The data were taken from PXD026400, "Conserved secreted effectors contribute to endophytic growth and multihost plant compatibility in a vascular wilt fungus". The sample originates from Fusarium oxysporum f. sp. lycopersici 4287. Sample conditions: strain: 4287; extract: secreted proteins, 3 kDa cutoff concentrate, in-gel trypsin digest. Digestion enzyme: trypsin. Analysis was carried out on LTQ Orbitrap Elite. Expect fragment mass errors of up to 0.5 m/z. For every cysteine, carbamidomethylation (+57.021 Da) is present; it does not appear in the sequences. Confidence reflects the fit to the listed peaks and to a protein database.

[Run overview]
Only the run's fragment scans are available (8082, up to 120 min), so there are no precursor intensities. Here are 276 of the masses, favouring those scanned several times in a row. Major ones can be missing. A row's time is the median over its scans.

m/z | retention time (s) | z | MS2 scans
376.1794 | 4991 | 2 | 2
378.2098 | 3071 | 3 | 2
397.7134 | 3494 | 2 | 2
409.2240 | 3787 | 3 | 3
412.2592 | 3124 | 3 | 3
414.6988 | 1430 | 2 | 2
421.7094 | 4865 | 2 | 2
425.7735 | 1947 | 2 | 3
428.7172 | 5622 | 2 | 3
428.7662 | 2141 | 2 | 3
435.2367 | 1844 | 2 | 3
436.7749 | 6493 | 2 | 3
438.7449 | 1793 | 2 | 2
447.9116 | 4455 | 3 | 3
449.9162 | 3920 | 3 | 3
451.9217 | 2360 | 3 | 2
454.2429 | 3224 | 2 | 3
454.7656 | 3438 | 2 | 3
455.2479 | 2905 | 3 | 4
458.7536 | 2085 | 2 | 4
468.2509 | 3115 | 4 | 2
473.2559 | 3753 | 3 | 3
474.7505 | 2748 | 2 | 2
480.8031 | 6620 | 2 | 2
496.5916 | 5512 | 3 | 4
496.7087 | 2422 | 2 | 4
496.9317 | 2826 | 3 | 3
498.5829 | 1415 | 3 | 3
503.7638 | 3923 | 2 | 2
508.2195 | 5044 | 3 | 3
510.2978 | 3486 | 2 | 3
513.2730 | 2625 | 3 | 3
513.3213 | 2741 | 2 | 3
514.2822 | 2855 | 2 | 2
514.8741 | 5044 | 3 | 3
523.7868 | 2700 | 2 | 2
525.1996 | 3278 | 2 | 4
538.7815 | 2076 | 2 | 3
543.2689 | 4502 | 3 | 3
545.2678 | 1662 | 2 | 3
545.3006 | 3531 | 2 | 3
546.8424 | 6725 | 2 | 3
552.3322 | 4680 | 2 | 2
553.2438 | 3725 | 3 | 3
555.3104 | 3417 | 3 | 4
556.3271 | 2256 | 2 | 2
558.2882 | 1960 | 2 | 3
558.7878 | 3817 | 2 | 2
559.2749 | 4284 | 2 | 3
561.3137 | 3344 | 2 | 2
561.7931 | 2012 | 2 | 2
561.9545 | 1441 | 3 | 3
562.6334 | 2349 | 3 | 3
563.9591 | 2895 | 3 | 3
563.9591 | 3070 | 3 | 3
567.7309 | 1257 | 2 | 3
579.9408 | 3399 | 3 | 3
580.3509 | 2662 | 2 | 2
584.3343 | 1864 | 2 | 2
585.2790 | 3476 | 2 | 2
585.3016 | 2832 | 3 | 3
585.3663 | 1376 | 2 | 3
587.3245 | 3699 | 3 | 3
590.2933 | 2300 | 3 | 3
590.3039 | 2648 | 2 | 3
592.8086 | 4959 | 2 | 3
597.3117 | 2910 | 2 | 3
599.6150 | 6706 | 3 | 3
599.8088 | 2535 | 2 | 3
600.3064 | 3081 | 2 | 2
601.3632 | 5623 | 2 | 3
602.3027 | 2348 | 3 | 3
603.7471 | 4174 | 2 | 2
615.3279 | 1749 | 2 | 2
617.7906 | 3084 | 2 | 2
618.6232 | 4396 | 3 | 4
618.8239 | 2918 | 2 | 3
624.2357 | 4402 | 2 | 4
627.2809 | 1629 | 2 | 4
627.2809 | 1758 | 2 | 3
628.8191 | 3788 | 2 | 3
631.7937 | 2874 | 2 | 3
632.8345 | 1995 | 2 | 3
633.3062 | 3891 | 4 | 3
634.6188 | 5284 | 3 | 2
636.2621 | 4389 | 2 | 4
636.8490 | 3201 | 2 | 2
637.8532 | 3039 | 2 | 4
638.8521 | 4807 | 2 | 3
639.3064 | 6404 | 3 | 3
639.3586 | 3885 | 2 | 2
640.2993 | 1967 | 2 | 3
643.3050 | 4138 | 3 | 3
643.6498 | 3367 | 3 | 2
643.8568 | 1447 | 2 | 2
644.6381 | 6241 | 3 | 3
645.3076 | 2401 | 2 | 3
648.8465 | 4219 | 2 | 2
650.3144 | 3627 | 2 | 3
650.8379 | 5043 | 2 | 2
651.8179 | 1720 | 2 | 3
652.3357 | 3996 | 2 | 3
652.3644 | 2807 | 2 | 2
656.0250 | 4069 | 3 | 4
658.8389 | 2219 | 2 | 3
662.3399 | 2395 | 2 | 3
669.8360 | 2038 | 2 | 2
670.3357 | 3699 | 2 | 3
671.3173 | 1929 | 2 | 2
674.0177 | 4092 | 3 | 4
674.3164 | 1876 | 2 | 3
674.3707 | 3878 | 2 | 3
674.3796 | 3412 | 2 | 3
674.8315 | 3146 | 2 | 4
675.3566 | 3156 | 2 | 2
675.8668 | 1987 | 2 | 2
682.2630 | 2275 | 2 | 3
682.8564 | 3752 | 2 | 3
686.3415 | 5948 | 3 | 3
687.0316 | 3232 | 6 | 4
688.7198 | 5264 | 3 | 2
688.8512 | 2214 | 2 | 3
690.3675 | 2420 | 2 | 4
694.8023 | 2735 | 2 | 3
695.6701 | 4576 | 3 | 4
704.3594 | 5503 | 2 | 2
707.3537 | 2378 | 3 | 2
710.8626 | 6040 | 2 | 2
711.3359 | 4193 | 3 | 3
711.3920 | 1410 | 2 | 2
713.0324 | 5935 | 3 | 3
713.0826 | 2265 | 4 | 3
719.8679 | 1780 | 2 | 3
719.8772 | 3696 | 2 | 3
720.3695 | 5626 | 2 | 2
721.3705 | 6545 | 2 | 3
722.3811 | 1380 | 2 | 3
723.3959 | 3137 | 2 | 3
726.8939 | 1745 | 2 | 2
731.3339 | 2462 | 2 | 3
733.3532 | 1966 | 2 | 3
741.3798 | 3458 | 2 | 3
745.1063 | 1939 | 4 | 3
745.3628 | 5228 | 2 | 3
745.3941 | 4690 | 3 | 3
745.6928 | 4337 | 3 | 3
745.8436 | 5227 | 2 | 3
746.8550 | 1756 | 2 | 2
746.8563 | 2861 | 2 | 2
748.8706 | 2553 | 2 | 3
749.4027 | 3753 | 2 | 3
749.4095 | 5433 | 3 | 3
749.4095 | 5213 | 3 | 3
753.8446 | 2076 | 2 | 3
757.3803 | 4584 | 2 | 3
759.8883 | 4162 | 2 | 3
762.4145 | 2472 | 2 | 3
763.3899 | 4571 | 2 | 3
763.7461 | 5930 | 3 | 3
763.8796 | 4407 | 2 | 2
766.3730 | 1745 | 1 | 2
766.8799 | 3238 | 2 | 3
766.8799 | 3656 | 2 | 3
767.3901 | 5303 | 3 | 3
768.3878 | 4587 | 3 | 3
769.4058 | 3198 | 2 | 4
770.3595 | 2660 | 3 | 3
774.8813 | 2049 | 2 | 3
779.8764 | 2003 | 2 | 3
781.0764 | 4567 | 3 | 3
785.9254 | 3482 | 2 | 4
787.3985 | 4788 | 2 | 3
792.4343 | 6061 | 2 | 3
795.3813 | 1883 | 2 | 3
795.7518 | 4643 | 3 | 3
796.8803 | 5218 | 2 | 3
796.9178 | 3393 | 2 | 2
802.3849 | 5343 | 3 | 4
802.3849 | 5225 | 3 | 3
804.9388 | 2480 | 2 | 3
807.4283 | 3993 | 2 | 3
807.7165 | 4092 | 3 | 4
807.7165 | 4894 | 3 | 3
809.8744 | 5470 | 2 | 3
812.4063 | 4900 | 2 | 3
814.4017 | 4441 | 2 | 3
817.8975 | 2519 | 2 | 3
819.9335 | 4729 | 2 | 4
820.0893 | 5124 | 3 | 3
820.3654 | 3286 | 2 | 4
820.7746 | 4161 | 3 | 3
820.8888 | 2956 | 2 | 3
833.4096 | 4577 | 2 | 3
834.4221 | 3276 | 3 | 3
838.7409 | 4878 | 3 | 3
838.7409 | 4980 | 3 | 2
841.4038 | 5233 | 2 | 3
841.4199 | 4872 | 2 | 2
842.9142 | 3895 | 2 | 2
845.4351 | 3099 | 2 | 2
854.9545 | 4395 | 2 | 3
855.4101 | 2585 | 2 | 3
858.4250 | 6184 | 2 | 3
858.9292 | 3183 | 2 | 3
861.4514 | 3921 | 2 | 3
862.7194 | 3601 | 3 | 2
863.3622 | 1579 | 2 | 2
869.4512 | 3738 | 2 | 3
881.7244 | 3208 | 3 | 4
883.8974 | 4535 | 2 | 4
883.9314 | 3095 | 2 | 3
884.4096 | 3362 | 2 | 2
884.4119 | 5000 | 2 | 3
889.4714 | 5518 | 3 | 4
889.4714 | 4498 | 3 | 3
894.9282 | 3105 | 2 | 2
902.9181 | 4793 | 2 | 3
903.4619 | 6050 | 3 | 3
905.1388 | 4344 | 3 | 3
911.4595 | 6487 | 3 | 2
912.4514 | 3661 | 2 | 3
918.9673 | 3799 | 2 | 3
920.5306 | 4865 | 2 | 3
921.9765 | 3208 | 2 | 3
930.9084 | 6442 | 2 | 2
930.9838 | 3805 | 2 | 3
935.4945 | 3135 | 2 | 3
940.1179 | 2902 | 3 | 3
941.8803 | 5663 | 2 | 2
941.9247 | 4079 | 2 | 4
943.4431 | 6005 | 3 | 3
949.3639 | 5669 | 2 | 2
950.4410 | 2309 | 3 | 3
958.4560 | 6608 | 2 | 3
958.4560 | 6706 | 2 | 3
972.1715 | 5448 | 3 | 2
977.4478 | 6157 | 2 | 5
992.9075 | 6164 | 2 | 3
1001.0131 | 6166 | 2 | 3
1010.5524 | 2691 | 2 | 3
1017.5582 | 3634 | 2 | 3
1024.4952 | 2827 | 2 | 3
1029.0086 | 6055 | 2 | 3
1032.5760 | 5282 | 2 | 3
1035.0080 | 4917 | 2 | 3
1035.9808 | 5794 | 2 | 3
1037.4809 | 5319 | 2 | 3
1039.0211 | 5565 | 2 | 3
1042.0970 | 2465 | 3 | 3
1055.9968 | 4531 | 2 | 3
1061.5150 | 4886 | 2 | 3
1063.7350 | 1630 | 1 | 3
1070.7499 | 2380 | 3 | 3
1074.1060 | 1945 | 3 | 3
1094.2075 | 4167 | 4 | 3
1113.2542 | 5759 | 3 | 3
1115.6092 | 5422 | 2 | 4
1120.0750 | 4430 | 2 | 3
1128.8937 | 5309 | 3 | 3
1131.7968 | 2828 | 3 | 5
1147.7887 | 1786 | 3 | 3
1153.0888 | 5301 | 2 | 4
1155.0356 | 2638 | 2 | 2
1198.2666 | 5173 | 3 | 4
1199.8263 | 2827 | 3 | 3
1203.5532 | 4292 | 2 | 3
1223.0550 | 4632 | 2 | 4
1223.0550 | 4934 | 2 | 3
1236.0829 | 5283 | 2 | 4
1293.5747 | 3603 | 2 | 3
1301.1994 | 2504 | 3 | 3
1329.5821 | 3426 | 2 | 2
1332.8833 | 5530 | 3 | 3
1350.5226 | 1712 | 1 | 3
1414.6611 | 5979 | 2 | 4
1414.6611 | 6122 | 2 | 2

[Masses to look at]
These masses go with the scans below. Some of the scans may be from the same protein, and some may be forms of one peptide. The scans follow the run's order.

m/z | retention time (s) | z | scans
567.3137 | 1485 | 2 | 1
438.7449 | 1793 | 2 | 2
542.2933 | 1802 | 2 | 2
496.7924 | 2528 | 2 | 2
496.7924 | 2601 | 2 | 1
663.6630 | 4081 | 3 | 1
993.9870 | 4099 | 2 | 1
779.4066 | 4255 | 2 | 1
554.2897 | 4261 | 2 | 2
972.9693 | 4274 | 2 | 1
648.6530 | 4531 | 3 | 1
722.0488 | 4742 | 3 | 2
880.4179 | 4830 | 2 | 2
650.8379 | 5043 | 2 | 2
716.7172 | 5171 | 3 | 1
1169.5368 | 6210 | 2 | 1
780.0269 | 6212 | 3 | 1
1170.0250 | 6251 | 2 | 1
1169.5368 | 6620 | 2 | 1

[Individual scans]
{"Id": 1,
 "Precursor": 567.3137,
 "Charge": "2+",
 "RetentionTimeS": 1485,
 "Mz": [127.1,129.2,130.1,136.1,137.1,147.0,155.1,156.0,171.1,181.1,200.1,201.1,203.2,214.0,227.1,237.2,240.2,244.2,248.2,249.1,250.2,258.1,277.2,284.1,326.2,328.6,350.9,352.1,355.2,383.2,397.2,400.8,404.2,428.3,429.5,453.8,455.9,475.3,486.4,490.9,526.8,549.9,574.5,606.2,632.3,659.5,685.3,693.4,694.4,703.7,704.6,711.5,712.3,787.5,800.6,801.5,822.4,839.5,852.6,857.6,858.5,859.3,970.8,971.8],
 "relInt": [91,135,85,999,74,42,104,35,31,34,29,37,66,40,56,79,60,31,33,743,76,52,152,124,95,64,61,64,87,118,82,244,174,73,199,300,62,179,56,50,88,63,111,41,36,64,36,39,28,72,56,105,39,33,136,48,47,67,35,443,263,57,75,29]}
Candidates:
1) YLGPEVAKEK 0.99
Assignments: 129.2 = y1-H2O; 147.0 = y1; 249.1 = a2; 277.2 = b2; 400.8 = y7^2; 404.2 = y3; 429.5 = y8^2; 475.3 = y4; 574.5 = y5; 659.5 = b6; 800.6 = y7; 801.5 = y7 13C; 839.5 = y8-H2O; 857.6 = y8

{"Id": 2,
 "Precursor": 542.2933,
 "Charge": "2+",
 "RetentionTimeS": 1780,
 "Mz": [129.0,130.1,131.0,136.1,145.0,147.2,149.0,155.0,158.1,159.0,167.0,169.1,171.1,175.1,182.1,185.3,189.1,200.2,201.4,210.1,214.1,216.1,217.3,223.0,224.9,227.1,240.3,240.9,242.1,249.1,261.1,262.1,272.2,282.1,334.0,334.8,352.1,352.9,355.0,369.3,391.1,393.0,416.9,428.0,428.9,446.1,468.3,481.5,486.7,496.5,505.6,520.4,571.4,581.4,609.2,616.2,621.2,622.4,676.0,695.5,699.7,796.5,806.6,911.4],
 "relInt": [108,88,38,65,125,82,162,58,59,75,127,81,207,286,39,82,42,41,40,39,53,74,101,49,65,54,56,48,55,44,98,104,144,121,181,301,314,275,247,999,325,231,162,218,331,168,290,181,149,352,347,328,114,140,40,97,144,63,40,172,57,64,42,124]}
Candidates:
1) ATDTNLVPPR 0.99
Assignments: 155.0 = b2-H2O; 158.1 = y1-NH3; 175.1 = y1; 272.2 = y2; 369.3 = y3; 468.3 = y4; 581.4 = y5; 616.2 = b6; 695.5 = y6; 796.5 = y7; 911.4 = y8

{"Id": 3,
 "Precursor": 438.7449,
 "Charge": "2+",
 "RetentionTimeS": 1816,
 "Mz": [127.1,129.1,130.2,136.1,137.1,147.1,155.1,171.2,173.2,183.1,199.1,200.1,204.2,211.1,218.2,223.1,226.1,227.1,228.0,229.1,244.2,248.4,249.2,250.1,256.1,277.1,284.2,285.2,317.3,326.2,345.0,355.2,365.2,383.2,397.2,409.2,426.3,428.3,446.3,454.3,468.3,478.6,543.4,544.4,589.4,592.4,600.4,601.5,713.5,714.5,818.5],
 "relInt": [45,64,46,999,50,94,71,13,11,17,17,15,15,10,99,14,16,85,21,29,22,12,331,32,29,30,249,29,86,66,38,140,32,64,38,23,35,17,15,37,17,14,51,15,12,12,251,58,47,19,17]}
Relative to scan 1, this peptide measures about 257.14 Da lighter. The peaks in common include scan 1's b2 and y1. Moved by the same mass: that scan's y4 to 218.2 (y2 here), y5 to 317.3 (y3 here), y7 to 543.4 (y5 here), y8 to 600.4 (y6 here).
Candidates:
1) YLGPEVAK 0.99
Assignments: 129.1 = y1-H2O; 147.1 = y1; 218.2 = y2; 249.2 = a2; 277.1 = b2; 317.3 = y3; 543.4 = y5; 544.4 = y5 13C; 600.4 = y6; 601.5 = y6 13C; 713.5 = y7; 714.5 = y7 13C

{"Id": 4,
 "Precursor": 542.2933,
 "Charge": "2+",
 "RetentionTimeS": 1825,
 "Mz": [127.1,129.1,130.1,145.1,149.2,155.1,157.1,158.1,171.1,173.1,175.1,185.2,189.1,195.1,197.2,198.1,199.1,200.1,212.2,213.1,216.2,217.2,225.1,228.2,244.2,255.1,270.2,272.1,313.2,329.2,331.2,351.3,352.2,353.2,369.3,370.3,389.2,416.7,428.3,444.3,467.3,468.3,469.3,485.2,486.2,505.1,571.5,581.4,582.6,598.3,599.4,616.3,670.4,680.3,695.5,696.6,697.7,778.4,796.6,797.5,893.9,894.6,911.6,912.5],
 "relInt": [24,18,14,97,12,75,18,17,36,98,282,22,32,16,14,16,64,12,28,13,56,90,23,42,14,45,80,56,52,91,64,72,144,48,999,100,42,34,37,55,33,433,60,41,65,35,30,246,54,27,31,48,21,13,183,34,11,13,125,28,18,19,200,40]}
The same precursor as scan 2. Shared peaks include that scan's y1, y2, y3, y4, y5, y6, y7 and y8.
Candidates:
1) ATDTNLVPPR 0.99
Assignments: 145.1 = a2; 155.1 = b2-H2O; 173.1 = b2; 175.1 = y1; 270.2 = b3-H2O; 272.1 = y2; 351.3 = y3-H2O; 352.2 = y3-NH3; 353.2 = y3-NH3 13C; 369.3 = y3; 370.3 = y3 13C; 389.2 = b4; 468.3 = y4; 469.3 = y4 13C; 485.2 = b5-H2O; 486.2 = b5-NH3; 581.4 = y5; 582.6 = y5 13C; 598.3 = b6-H2O; 599.4 = b6-NH3; 616.3 = b6; 695.5 = y6; 696.6 = y6 13C; 796.6 = y7; 797.5 = y7 13C; 911.6 = y8; 912.5 = y8 13C

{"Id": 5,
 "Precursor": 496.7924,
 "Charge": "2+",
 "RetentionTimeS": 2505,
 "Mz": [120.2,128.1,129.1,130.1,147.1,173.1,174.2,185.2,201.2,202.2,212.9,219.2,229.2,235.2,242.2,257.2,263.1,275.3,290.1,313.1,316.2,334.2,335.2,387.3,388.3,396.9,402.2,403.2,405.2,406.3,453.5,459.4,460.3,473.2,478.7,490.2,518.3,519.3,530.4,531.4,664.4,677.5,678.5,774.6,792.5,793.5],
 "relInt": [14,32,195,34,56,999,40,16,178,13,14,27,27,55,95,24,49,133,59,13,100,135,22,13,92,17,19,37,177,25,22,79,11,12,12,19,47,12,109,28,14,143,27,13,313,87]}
Candidates:
1) SLDFAALKK 0.99
Assignments: 129.1 = y1-H2O; 147.1 = y1; 173.1 = a2; 201.2 = b2; 275.3 = y2; 316.2 = b3; 388.3 = y3; 453.5 = y8^2; 459.4 = y4; 460.3 = y4 13C; 530.4 = y5; 531.4 = y5 13C; 677.5 = y6; 678.5 = y6 13C; 792.5 = y7; 793.5 = y7 13C

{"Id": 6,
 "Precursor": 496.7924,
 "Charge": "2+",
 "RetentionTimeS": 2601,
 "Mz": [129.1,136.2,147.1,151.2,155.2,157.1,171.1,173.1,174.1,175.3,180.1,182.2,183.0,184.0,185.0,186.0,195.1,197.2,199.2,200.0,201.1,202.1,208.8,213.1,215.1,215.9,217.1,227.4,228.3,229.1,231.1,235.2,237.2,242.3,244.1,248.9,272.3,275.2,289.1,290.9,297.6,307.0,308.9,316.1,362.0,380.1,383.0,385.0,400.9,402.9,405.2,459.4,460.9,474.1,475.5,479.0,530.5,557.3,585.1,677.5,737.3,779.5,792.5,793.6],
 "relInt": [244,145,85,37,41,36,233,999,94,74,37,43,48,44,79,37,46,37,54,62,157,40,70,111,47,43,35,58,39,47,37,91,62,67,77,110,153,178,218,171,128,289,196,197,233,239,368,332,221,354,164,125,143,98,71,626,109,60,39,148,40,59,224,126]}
The same precursor as scan 5, but 2 min later. The peaks in common include scan 5's b2, b3, y1, y2, y4, y6 and y7.
Candidates:
1) SLDFAALKK 0.99
Assignments: 129.1 = y1-H2O; 147.1 = y1; 173.1 = a2; 183.0 = b2-H2O; 201.1 = b2; 275.2 = y2; 316.1 = b3; 459.4 = y4; 677.5 = y6; 792.5 = y7; 793.6 = y7 13C

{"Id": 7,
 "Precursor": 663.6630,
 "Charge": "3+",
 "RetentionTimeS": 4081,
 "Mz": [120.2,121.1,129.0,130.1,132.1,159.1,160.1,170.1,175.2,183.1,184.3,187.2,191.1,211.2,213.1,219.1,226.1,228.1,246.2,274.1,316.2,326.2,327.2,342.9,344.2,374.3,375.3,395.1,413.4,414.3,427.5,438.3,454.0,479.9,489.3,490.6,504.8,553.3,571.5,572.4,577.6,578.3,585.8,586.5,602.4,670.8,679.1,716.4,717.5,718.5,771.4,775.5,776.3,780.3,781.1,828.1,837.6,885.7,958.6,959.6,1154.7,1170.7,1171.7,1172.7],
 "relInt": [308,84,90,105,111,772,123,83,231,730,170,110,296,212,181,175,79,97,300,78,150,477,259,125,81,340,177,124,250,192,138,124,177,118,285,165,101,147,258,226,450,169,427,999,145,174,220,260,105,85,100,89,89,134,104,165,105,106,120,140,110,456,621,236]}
Candidates:
1) FAPLDSWPDNQNLDKAR at M+2 0.85
2) FAPLDSWPDN(+0.98)QNLDKAR at M+1 0.05
3) FAPLDSWPDNQN(+0.98)LDKAR at M+1 0.05
Assignments, assuming the first: 120.2 = F immonium; 159.1 = W immonium; 175.2 = y1; 191.1 = a2; 219.1 = b2; 246.2 = y2; 316.2 = b3; 374.3 = y3; 479.9 = y8^2; 489.3 = y4; 585.8 = y10^2; 602.4 = y5; 679.1 = y11^2; 716.4 = y6; 717.5 = y6 13C; 958.6 = y8; 1170.7 = y10

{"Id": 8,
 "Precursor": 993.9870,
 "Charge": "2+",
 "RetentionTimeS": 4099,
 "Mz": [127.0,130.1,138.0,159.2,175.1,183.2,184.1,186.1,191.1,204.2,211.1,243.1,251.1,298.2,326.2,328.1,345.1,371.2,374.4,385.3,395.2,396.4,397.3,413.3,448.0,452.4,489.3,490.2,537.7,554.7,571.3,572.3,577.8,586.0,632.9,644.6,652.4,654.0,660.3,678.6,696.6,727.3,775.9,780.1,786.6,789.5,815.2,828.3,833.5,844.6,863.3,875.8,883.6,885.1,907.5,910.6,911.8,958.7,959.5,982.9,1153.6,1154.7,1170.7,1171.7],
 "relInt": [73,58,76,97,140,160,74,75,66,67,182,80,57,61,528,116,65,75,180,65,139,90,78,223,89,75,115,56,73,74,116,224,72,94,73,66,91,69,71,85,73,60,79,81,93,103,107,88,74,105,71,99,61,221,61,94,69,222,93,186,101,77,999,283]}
Candidates:
1) FAPLDSWPDNQNLDKAR 0.99
Assignments: 159.2 = W immonium; 191.1 = a2; 298.2 = b3-H2O; 374.4 = y3; 489.3 = y4; 586.0 = y10^2; 780.1 = y13^2; 789.5 = a7; 844.6 = y7; 885.1 = y15^2; 958.7 = y8; 959.5 = y8 13C; 1153.6 = y10-NH3; 1154.7 = y10-NH3 13C; 1170.7 = y10; 1171.7 = y10 13C

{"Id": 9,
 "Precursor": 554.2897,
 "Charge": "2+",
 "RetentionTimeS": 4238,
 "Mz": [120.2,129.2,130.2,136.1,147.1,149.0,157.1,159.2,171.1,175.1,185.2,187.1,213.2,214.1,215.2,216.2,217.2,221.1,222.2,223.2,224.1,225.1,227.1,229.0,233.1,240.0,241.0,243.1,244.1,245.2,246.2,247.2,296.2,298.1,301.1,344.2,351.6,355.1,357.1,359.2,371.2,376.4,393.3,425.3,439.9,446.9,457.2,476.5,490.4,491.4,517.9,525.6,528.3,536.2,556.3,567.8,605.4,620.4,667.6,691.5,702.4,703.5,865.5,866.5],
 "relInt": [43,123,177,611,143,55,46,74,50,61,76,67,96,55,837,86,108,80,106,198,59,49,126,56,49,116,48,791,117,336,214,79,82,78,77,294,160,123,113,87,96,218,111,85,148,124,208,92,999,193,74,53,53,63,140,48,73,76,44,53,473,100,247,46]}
Candidates:
1) LEYPDPFVK 0.99
Assignments: 120.2 = F immonium; 129.2 = y1-H2O; 130.2 = y1-NH3; 136.1 = Y immonium; 147.1 = y1; 215.2 = a2; 243.1 = b2; 246.2 = y2; 393.3 = y3; 490.4 = y4; 491.4 = y4 13C; 605.4 = y5; 702.4 = y6; 703.5 = y6 13C; 865.5 = y7; 866.5 = y7 13C

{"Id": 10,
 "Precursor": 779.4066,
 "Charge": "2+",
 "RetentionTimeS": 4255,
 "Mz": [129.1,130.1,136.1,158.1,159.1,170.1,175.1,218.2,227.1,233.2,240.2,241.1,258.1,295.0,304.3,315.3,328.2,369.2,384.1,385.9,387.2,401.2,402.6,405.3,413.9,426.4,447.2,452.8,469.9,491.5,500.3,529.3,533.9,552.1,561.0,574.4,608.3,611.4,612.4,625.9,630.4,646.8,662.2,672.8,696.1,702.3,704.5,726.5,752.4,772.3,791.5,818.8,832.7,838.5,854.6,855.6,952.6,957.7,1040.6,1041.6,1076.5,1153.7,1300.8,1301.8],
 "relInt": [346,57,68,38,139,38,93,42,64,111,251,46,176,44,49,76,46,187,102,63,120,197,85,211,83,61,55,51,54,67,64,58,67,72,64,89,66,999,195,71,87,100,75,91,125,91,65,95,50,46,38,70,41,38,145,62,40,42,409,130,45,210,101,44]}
Candidates:
1) EKFIWQDPLPER 0.99
Assignments: 158.1 = y1-NH3; 159.1 = W immonium; 175.1 = y1; 240.2 = b2-H2O; 258.1 = b2; 304.3 = y2; 387.2 = b3-H2O; 401.2 = y3; 405.3 = b3; 500.3 = b4-H2O; 611.4 = y5; 612.4 = y5 13C; 704.5 = b5; 726.5 = y6; 854.6 = y7; 855.6 = y7 13C; 1040.6 = y8; 1041.6 = y8 13C; 1153.7 = y9; 1300.8 = y10; 1301.8 = y10 13C

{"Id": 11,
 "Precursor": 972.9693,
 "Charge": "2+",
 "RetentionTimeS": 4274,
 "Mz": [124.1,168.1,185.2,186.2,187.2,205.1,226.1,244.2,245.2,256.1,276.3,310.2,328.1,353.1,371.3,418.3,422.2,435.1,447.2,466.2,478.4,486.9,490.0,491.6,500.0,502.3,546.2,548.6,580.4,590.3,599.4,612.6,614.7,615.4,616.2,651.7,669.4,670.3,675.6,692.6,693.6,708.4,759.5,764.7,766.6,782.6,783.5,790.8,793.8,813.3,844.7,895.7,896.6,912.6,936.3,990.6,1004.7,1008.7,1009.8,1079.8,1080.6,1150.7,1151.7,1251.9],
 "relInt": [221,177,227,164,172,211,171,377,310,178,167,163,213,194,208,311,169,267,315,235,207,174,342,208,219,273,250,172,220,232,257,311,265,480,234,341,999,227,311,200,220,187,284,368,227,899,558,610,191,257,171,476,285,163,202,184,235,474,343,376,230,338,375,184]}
Candidates:
1) GM(+15.99)DDEETAALIIGGHTLGK at M+1 0.99
Assignments: 187.2 = b2-H2O or y2-NH3; 205.1 = b2; 418.3 = y4; 435.1 = b4; 546.2 = b5-H2O; 612.6 = y6; 669.4 = y7; 670.3 = y7 13C; 782.6 = y8; 783.5 = y8 13C; 813.3 = y16^2; 895.7 = y9; 896.6 = y9 13C; 936.3 = b9; 1008.7 = y10; 1009.8 = y10 13C; 1079.8 = y11; 1150.7 = y12; 1251.9 = y13

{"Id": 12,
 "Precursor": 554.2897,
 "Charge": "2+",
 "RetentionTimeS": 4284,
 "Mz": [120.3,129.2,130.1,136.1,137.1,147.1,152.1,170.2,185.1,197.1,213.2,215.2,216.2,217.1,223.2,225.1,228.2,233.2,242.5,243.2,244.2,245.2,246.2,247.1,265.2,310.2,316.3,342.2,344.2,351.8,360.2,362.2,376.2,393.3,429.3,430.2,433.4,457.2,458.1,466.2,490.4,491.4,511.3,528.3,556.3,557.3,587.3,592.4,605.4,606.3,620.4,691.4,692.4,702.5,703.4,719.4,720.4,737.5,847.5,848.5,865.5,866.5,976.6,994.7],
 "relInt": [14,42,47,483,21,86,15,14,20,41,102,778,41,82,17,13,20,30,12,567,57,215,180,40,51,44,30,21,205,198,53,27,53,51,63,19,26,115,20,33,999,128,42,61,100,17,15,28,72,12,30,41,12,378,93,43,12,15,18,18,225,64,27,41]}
The same precursor as scan 9. The peaks in common include scan 9's b2, y1, y3, y4, y5, y6 and y7.
Candidates:
1) LEYPDPFVK 0.99
Assignments: 129.2 = y1-H2O; 130.1 = y1-NH3; 136.1 = Y immonium; 147.1 = y1; 215.2 = a2; 228.2 = y2-H2O; 243.2 = b2; 351.8 = y6^2; 393.3 = y3; 433.4 = y7^2; 490.4 = y4; 491.4 = y4 13C; 587.3 = y5-H2O; 605.4 = y5; 606.3 = y5 13C; 702.5 = y6; 703.4 = y6 13C; 847.5 = y7-H2O; 865.5 = y7; 866.5 = y7 13C; 976.6 = y8-H2O; 994.7 = y8

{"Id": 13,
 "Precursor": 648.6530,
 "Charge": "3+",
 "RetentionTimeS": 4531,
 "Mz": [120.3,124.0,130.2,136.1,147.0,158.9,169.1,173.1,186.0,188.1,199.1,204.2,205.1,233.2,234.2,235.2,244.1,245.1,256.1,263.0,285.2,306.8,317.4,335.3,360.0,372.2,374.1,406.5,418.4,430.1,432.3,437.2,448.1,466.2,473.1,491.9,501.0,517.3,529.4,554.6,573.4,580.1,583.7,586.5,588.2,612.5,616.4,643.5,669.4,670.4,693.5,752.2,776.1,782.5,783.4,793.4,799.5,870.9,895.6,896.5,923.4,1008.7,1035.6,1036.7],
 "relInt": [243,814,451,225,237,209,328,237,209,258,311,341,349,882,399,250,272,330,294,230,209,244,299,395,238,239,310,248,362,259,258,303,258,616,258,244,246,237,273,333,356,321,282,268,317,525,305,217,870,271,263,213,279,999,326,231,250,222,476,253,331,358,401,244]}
Candidates:
1) GM(+15.99)DDEETAALIIGGHTLGK 0.99
Assignments: 147.0 = y1; 204.2 = y2; 205.1 = b2; 306.8 = y6^2; 317.4 = y3; 335.3 = y7^2; 418.4 = y4; 612.5 = y6; 669.4 = y7; 670.4 = y7 13C; 782.5 = y8; 783.4 = y8 13C; 870.9 = y17^2 or b17^2; 895.6 = y9; 896.5 = y9 13C; 1008.7 = y10

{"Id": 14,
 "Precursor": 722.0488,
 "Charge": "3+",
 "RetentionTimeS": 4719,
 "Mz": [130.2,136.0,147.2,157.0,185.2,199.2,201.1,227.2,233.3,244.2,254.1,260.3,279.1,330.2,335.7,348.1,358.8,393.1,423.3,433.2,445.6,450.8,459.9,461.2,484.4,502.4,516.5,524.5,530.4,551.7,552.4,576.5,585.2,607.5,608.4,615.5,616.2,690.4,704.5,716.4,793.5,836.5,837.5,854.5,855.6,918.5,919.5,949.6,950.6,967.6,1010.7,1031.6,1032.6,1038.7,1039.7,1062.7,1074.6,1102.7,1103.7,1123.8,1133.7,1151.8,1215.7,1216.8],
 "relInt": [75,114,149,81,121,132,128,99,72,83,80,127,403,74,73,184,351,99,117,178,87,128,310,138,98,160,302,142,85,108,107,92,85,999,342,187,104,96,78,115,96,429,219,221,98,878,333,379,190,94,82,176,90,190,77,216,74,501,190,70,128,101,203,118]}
Candidates:
1) RPTM(+15.99)LTSDLALINDPSYLK 0.99
Assignments: 130.2 = y1-NH3; 136.0 = Y immonium; 147.2 = y1; 254.1 = b2; 260.3 = y2; 358.8 = b6^2; 423.3 = y3; 459.9 = b8^2; 484.4 = b4-H2O; 502.4 = b4; 516.5 = b9^2; 607.5 = y5; 704.5 = y6-H2O; 716.4 = b6; 836.5 = y7; 837.5 = y7 13C; 918.5 = b8; 919.5 = b8 13C; 949.6 = y8; 950.6 = y8 13C; 1031.6 = b9; 1032.6 = b9 13C; 1062.7 = y9; 1074.6 = a10; 1102.7 = b10; 1103.7 = b10 13C; 1133.7 = y10; 1215.7 = b11; 1216.8 = b11 13C

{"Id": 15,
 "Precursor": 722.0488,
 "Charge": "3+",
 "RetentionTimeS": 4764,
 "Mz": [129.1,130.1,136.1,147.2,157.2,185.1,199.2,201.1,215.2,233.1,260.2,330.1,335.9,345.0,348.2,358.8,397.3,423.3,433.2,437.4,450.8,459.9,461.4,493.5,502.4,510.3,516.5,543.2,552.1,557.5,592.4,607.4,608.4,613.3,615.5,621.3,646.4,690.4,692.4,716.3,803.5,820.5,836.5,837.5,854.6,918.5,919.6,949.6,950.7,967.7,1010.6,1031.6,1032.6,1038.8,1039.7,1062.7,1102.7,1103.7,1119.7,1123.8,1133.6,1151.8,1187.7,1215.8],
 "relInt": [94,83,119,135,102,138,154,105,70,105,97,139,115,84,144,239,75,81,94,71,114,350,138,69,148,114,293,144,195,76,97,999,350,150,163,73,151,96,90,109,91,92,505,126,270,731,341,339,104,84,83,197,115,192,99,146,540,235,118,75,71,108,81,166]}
The same precursor as scan 14. The peaks in common include scan 14's y1, y2, y3, y5, y7, y8, y9 and y10.
Candidates:
1) RPTM(+15.99)LTSDLALINDPSYLK 0.99
Assignments: 136.1 = Y immonium; 147.2 = y1; 260.2 = y2; 358.8 = b6^2; 423.3 = y3; 459.9 = b8^2; 493.5 = y4-NH3; 502.4 = b4; 510.3 = y4; 516.5 = b9^2; 552.1 = b10^2; 607.4 = y5; 803.5 = b7; 836.5 = y7; 837.5 = y7 13C; 918.5 = b8; 919.6 = b8 13C; 949.6 = y8; 950.7 = y8 13C; 1031.6 = b9; 1032.6 = b9 13C; 1062.7 = y9; 1102.7 = b10; 1103.7 = b10 13C; 1133.6 = y10; 1215.8 = b11

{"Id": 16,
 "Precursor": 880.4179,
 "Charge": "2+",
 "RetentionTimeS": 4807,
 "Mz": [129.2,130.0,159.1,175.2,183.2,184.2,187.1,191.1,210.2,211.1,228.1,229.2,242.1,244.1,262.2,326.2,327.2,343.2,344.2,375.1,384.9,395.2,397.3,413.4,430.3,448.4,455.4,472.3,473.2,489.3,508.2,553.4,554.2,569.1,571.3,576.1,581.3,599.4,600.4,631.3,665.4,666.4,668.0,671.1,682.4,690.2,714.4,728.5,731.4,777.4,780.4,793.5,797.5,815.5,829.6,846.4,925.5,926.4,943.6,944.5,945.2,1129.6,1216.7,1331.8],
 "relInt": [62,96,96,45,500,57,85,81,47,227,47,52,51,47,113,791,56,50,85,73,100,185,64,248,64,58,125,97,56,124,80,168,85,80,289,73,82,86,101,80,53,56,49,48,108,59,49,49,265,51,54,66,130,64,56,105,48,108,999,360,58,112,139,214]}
Relative to scan 8, the neutral mass is about 227.14 Da lighter. Shifted by that mass, divided by the ion's charge: that scan's y4 to 262.2 (y2 here), y8 to 731.4 (y6 here), y10 to 943.6 (y8 here), y13^2 to 666.4 (y11^2 here).
Candidates:
1) FAPLDSWPDNQNLDK 0.99
Assignments: 129.2 = y1-H2O; 130.0 = y1-NH3; 159.1 = W immonium; 191.1 = a2; 244.1 = y2-H2O; 262.2 = y2; 472.3 = y4-NH3 or y8^2; 489.3 = y4; 599.4 = y5-H2O; 631.3 = b6; 666.4 = y11^2; 731.4 = y6; 846.4 = y7; 925.5 = y8-H2O; 926.4 = y8-NH3; 943.6 = y8; 944.5 = y8 13C; 1129.6 = y9; 1216.7 = y10; 1331.8 = y11

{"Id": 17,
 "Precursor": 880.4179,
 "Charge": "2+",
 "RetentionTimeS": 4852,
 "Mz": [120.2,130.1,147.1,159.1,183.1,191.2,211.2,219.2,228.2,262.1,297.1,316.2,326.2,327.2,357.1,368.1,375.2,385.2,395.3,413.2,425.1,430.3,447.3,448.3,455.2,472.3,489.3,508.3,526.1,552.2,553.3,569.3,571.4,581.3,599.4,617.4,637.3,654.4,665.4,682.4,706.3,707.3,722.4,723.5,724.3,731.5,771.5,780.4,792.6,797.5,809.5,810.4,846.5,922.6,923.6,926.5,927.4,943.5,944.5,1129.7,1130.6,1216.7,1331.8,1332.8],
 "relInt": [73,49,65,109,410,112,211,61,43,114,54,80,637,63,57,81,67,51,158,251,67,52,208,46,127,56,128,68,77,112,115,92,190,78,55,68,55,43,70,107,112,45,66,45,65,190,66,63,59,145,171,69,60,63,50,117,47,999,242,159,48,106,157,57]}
Same precursor as scan 16. Recurring here: that scan's y2, y4, y6, y7, y8, y9, y10 and y11.
Candidates:
1) FAPLDSWPDNQNLDK 0.99
Assignments: 130.1 = y1-NH3; 147.1 = y1; 159.1 = W immonium; 191.2 = a2; 219.2 = b2; 262.1 = y2; 316.2 = b3; 357.1 = y3-H2O; 375.2 = y3; 489.3 = y4; 599.4 = y5-H2O; 617.4 = y5; 731.5 = y6; 771.5 = y13^2; 846.5 = y7; 926.5 = y8-NH3; 927.4 = y8-NH3 13C; 943.5 = y8; 944.5 = y8 13C; 1129.7 = y9; 1130.6 = y9 13C; 1216.7 = y10; 1331.8 = y11; 1332.8 = y11 13C

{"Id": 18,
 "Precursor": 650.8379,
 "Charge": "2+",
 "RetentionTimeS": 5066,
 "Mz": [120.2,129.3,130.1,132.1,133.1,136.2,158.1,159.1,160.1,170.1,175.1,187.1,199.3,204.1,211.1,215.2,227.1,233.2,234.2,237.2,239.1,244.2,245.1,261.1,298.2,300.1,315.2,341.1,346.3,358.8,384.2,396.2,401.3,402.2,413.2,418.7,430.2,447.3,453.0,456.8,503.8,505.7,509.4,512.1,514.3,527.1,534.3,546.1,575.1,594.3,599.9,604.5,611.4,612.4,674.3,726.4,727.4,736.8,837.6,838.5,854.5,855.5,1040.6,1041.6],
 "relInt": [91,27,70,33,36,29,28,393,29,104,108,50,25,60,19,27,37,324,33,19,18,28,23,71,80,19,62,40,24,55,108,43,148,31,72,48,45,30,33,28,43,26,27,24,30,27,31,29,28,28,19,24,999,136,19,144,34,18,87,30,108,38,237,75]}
Relative to scan 10, the neutral mass is about 257.14 Da lighter. The peaks in common include scan 10's y1, y3, y5, y6, y7 and y8. Moved by the same mass: that scan's b5 to 447.3 (b3 here).
Candidates:
1) FIWQDPLPER 0.99
Assignments: 158.1 = y1-NH3; 159.1 = W immonium; 175.1 = y1; 233.2 = a2; 261.1 = b2; 384.2 = y3-NH3; 401.3 = y3; 402.2 = y3 13C; 447.3 = b3; 514.3 = y4; 594.3 = y5-NH3; 611.4 = y5; 612.4 = y5 13C; 726.4 = y6; 727.4 = y6 13C; 854.5 = y7; 855.5 = y7 13C; 1040.6 = y8; 1041.6 = y8 13C

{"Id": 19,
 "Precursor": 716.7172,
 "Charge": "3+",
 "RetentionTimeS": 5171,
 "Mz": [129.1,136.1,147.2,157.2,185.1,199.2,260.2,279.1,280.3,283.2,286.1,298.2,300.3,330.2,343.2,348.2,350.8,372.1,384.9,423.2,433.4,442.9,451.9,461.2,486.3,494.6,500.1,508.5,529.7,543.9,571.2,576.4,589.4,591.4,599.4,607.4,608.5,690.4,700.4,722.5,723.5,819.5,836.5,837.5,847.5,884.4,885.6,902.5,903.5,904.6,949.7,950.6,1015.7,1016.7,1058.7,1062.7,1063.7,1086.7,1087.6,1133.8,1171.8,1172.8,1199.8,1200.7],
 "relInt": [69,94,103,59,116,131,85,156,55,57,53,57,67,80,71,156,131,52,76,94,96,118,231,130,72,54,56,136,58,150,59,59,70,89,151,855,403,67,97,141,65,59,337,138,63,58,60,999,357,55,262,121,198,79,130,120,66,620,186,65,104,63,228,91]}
Relative to scan 14, the neutral mass is about 15.99 Da lighter. Shared peaks include that scan's y1, y2, y3, y5, y7, y8, y9 and y10. Moved by the same mass, divided by the ion's charge: that scan's b4 to 486.3, b6 to 700.4, b6^2 to 350.8, b8 to 902.5, b8^2 to 451.9.
Candidates:
1) RPTMLTSDLALINDPSYLK 0.99
Assignments: 136.1 = Y immonium; 147.2 = y1; 260.2 = y2; 300.3 = b5^2; 350.8 = b6^2; 423.2 = y3; 451.9 = b8^2; 486.3 = b4; 508.5 = b9^2; 543.9 = b10^2; 589.4 = y5-H2O; 591.4 = b11-H2O^2; 599.4 = b5; 607.4 = y5; 608.5 = y5 13C; 700.4 = b6; 722.5 = y6; 723.5 = y6 13C; 819.5 = y7-NH3; 836.5 = y7; 837.5 = y7 13C; 884.4 = b8-H2O; 885.6 = b8-NH3; 902.5 = b8; 903.5 = b8 13C; 949.7 = y8; 950.6 = y8 13C; 1015.7 = b9; 1016.7 = b9 13C; 1062.7 = y9; 1063.7 = y9 13C; 1086.7 = b10; 1087.6 = b10 13C; 1133.8 = y10; 1199.8 = b11; 1200.7 = b11 13C

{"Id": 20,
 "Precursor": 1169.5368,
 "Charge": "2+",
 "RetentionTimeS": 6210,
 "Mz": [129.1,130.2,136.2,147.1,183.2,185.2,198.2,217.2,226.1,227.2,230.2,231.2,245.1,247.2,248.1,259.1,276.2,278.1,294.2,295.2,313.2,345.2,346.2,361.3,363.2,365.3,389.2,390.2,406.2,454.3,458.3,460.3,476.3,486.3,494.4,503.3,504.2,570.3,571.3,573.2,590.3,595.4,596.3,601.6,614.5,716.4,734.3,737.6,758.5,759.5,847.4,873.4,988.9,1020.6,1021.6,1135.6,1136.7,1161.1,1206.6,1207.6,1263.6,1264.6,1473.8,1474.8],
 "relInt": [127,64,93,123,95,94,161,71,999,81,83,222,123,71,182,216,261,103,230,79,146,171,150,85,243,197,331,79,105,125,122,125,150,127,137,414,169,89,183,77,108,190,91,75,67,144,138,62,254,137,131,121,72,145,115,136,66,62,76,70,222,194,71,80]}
Candidates:
1) QFSPQYNPLGADFDYTEAFK 0.99
Assignments: 129.1 = y1-H2O; 136.2 = Y immonium; 147.1 = y1; 248.1 = a2; 259.1 = b2-NH3; 276.2 = b2; 294.2 = y2; 345.2 = b3-H2O; 363.2 = b3; 365.3 = y3; 460.3 = b4; 476.3 = y4-H2O; 494.4 = y4; 570.3 = b5-H2O; 571.3 = b5-NH3; 595.4 = y5; 596.3 = y5 13C; 734.3 = b6-NH3; 737.6 = y13^2; 758.5 = y6; 759.5 = y6 13C; 847.4 = b7-H2O; 873.4 = y7; 1020.6 = y8; 1021.6 = y8 13C; 1135.6 = y9; 1136.7 = y9 13C; 1206.6 = y10; 1207.6 = y10 13C; 1263.6 = y11; 1264.6 = y11 13C; 1473.8 = y13; 1474.8 = y13 13C

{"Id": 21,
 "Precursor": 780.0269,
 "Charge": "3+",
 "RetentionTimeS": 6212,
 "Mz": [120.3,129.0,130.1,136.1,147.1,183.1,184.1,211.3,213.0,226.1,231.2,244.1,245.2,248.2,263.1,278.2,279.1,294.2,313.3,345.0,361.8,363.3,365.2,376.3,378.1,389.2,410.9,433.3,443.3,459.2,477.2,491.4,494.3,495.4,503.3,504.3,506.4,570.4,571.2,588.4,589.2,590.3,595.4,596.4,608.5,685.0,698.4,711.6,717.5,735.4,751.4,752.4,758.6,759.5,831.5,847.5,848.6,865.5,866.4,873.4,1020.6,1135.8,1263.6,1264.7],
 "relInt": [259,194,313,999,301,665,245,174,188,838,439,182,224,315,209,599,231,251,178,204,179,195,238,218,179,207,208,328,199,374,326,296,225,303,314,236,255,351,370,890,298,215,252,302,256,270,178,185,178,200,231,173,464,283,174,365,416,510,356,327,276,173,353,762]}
The same neutral mass as scan 20, in a different charge state and at about the same time. The peaks in common include scan 20's y3, y4, y5, y6, y7, y8, y9 and y11.
Candidates:
1) QFSPQYNPLGADFDYTEAFK 0.99
Assignments: 120.3 = F immonium; 136.1 = Y immonium; 147.1 = y1; 248.2 = a2; 294.2 = y2; 363.3 = b3; 365.2 = y3; 443.3 = b4-NH3; 494.3 = y4; 570.4 = b5-H2O; 588.4 = b5; 589.2 = b5 13C; 595.4 = y5; 751.4 = b6; 758.6 = y6; 759.5 = y6 13C; 865.5 = b7; 866.4 = b7 13C; 873.4 = y7; 1020.6 = y8; 1135.8 = y9; 1263.6 = y11

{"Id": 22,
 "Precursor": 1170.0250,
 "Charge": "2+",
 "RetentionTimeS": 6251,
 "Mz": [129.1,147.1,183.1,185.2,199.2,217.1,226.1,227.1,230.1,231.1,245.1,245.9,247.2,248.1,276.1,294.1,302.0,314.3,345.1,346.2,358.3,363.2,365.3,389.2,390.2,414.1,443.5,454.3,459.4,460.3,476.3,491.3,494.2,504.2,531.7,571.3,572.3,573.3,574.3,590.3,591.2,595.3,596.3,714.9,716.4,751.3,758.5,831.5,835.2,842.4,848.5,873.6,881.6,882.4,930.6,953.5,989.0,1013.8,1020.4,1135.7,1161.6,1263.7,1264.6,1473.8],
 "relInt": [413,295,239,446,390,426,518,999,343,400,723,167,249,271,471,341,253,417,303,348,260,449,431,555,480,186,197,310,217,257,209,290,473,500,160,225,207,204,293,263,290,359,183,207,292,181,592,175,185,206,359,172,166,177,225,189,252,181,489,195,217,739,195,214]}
Relative to scan 20, the neutral mass is about 0.98 Da heavier. Recurring here: that scan's y4, y5, y6, y7, y8, y9, y11 and y13.
Candidates:
1) QFSPQYN(+0.98)PLGADFDYTEAFK 0.65
2) QFSPQ(+0.98)YNPLGADFDYTEAFK 0.25
3) QFSPQYNPLGADFDYTEAFK at M+1 0.10
Assignments, assuming the first: 129.1 = y1-H2O; 147.1 = y1; 248.1 = a2; 276.1 = b2; 294.1 = y2; 345.1 = b3-H2O; 346.2 = b3-NH3; 363.2 = b3; 365.3 = y3; 460.3 = b4; 476.3 = y4-H2O; 494.2 = y4; 571.3 = b5-NH3; 595.3 = y5; 596.3 = y5 13C; 751.3 = b6; 758.5 = y6; 848.5 = b7-H2O; 873.6 = y7; 989.0 = y17^2; 1020.4 = y8; 1135.7 = y9; 1263.7 = y11; 1264.6 = y11 13C; 1473.8 = y13

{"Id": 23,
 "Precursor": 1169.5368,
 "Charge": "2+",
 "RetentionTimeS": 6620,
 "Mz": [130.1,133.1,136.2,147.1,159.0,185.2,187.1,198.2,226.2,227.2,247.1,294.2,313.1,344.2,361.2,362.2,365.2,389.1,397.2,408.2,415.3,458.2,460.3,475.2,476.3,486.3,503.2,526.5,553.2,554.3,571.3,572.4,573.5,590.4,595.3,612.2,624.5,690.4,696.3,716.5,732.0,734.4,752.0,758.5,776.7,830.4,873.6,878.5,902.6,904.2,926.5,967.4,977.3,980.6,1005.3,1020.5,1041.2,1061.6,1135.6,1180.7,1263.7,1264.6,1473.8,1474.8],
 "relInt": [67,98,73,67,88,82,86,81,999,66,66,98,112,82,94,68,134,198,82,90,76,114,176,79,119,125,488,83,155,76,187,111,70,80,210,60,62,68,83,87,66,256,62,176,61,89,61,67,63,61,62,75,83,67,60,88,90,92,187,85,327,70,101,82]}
The same precursor as scan 20, but 7 min later. The peaks in common include scan 20's y3, y5, y6, y7, y8, y9, y11 and y13.
Candidates:
1) QFSPQYNPLGADFDYTEAFK 0.99
Assignments: 130.1 = y1-NH3; 136.2 = Y immonium; 147.1 = y1; 294.2 = y2; 365.2 = y3; 460.3 = b4; 476.3 = y4-H2O; 571.3 = b5-NH3; 595.3 = y5; 734.4 = b6-NH3; 758.5 = y6; 873.6 = y7; 1020.5 = y8; 1135.6 = y9; 1263.7 = y11; 1264.6 = y11 13C; 1473.8 = y13; 1474.8 = y13 13C

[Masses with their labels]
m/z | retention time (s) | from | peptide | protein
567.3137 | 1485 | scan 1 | YLGPEVAKEK | katG
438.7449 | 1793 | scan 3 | YLGPEVAK | katG
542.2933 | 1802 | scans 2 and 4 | ATDTNLVPPR | katG
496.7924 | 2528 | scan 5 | SLDFAALKK | katG
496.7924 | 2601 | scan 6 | SLDFAALKK | katG
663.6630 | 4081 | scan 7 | FAPLDSWPDNQNLDKAR at M+2 | katG
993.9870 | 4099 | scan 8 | FAPLDSWPDNQNLDKAR | katG
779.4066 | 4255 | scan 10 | EKFIWQDPLPER | katG
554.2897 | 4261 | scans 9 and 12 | LEYPDPFVK | katG
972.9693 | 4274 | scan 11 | GM(+15.99)DDEETAALIIGGHTLGK at M+1 | katG
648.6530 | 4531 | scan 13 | GM(+15.99)DDEETAALIIGGHTLGK | katG
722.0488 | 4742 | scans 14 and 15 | RPTM(+15.99)LTSDLALINDPSYLK | katG
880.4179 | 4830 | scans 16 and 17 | FAPLDSWPDNQNLDK | katG
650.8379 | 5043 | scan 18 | FIWQDPLPER | katG
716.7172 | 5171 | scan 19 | RPTMLTSDLALINDPSYLK | katG
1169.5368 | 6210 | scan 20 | QFSPQYNPLGADFDYTEAFK | katG
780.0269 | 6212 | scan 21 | QFSPQYNPLGADFDYTEAFK | katG
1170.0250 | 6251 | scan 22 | QFSPQYN(+0.98)PLGADFDYTEAFK (modification uncertain) | katG
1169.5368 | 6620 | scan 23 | QFSPQYNPLGADFDYTEAFK | katG

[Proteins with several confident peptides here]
- Scans 1, 2, 3, 4, 5, 6, 7, 8, 9, 10, 11, 12, 13, 14, 15, 16, 17, 18, 19, 20, 21, 22 and 23: 12 peptides of Catalase-peroxidase (katG, A0A8H5ENG7). These scans cover residues 27-36, 73-101, 152-168, 290-308, 394-402, 407-425 and 459-478 of its 777 residues.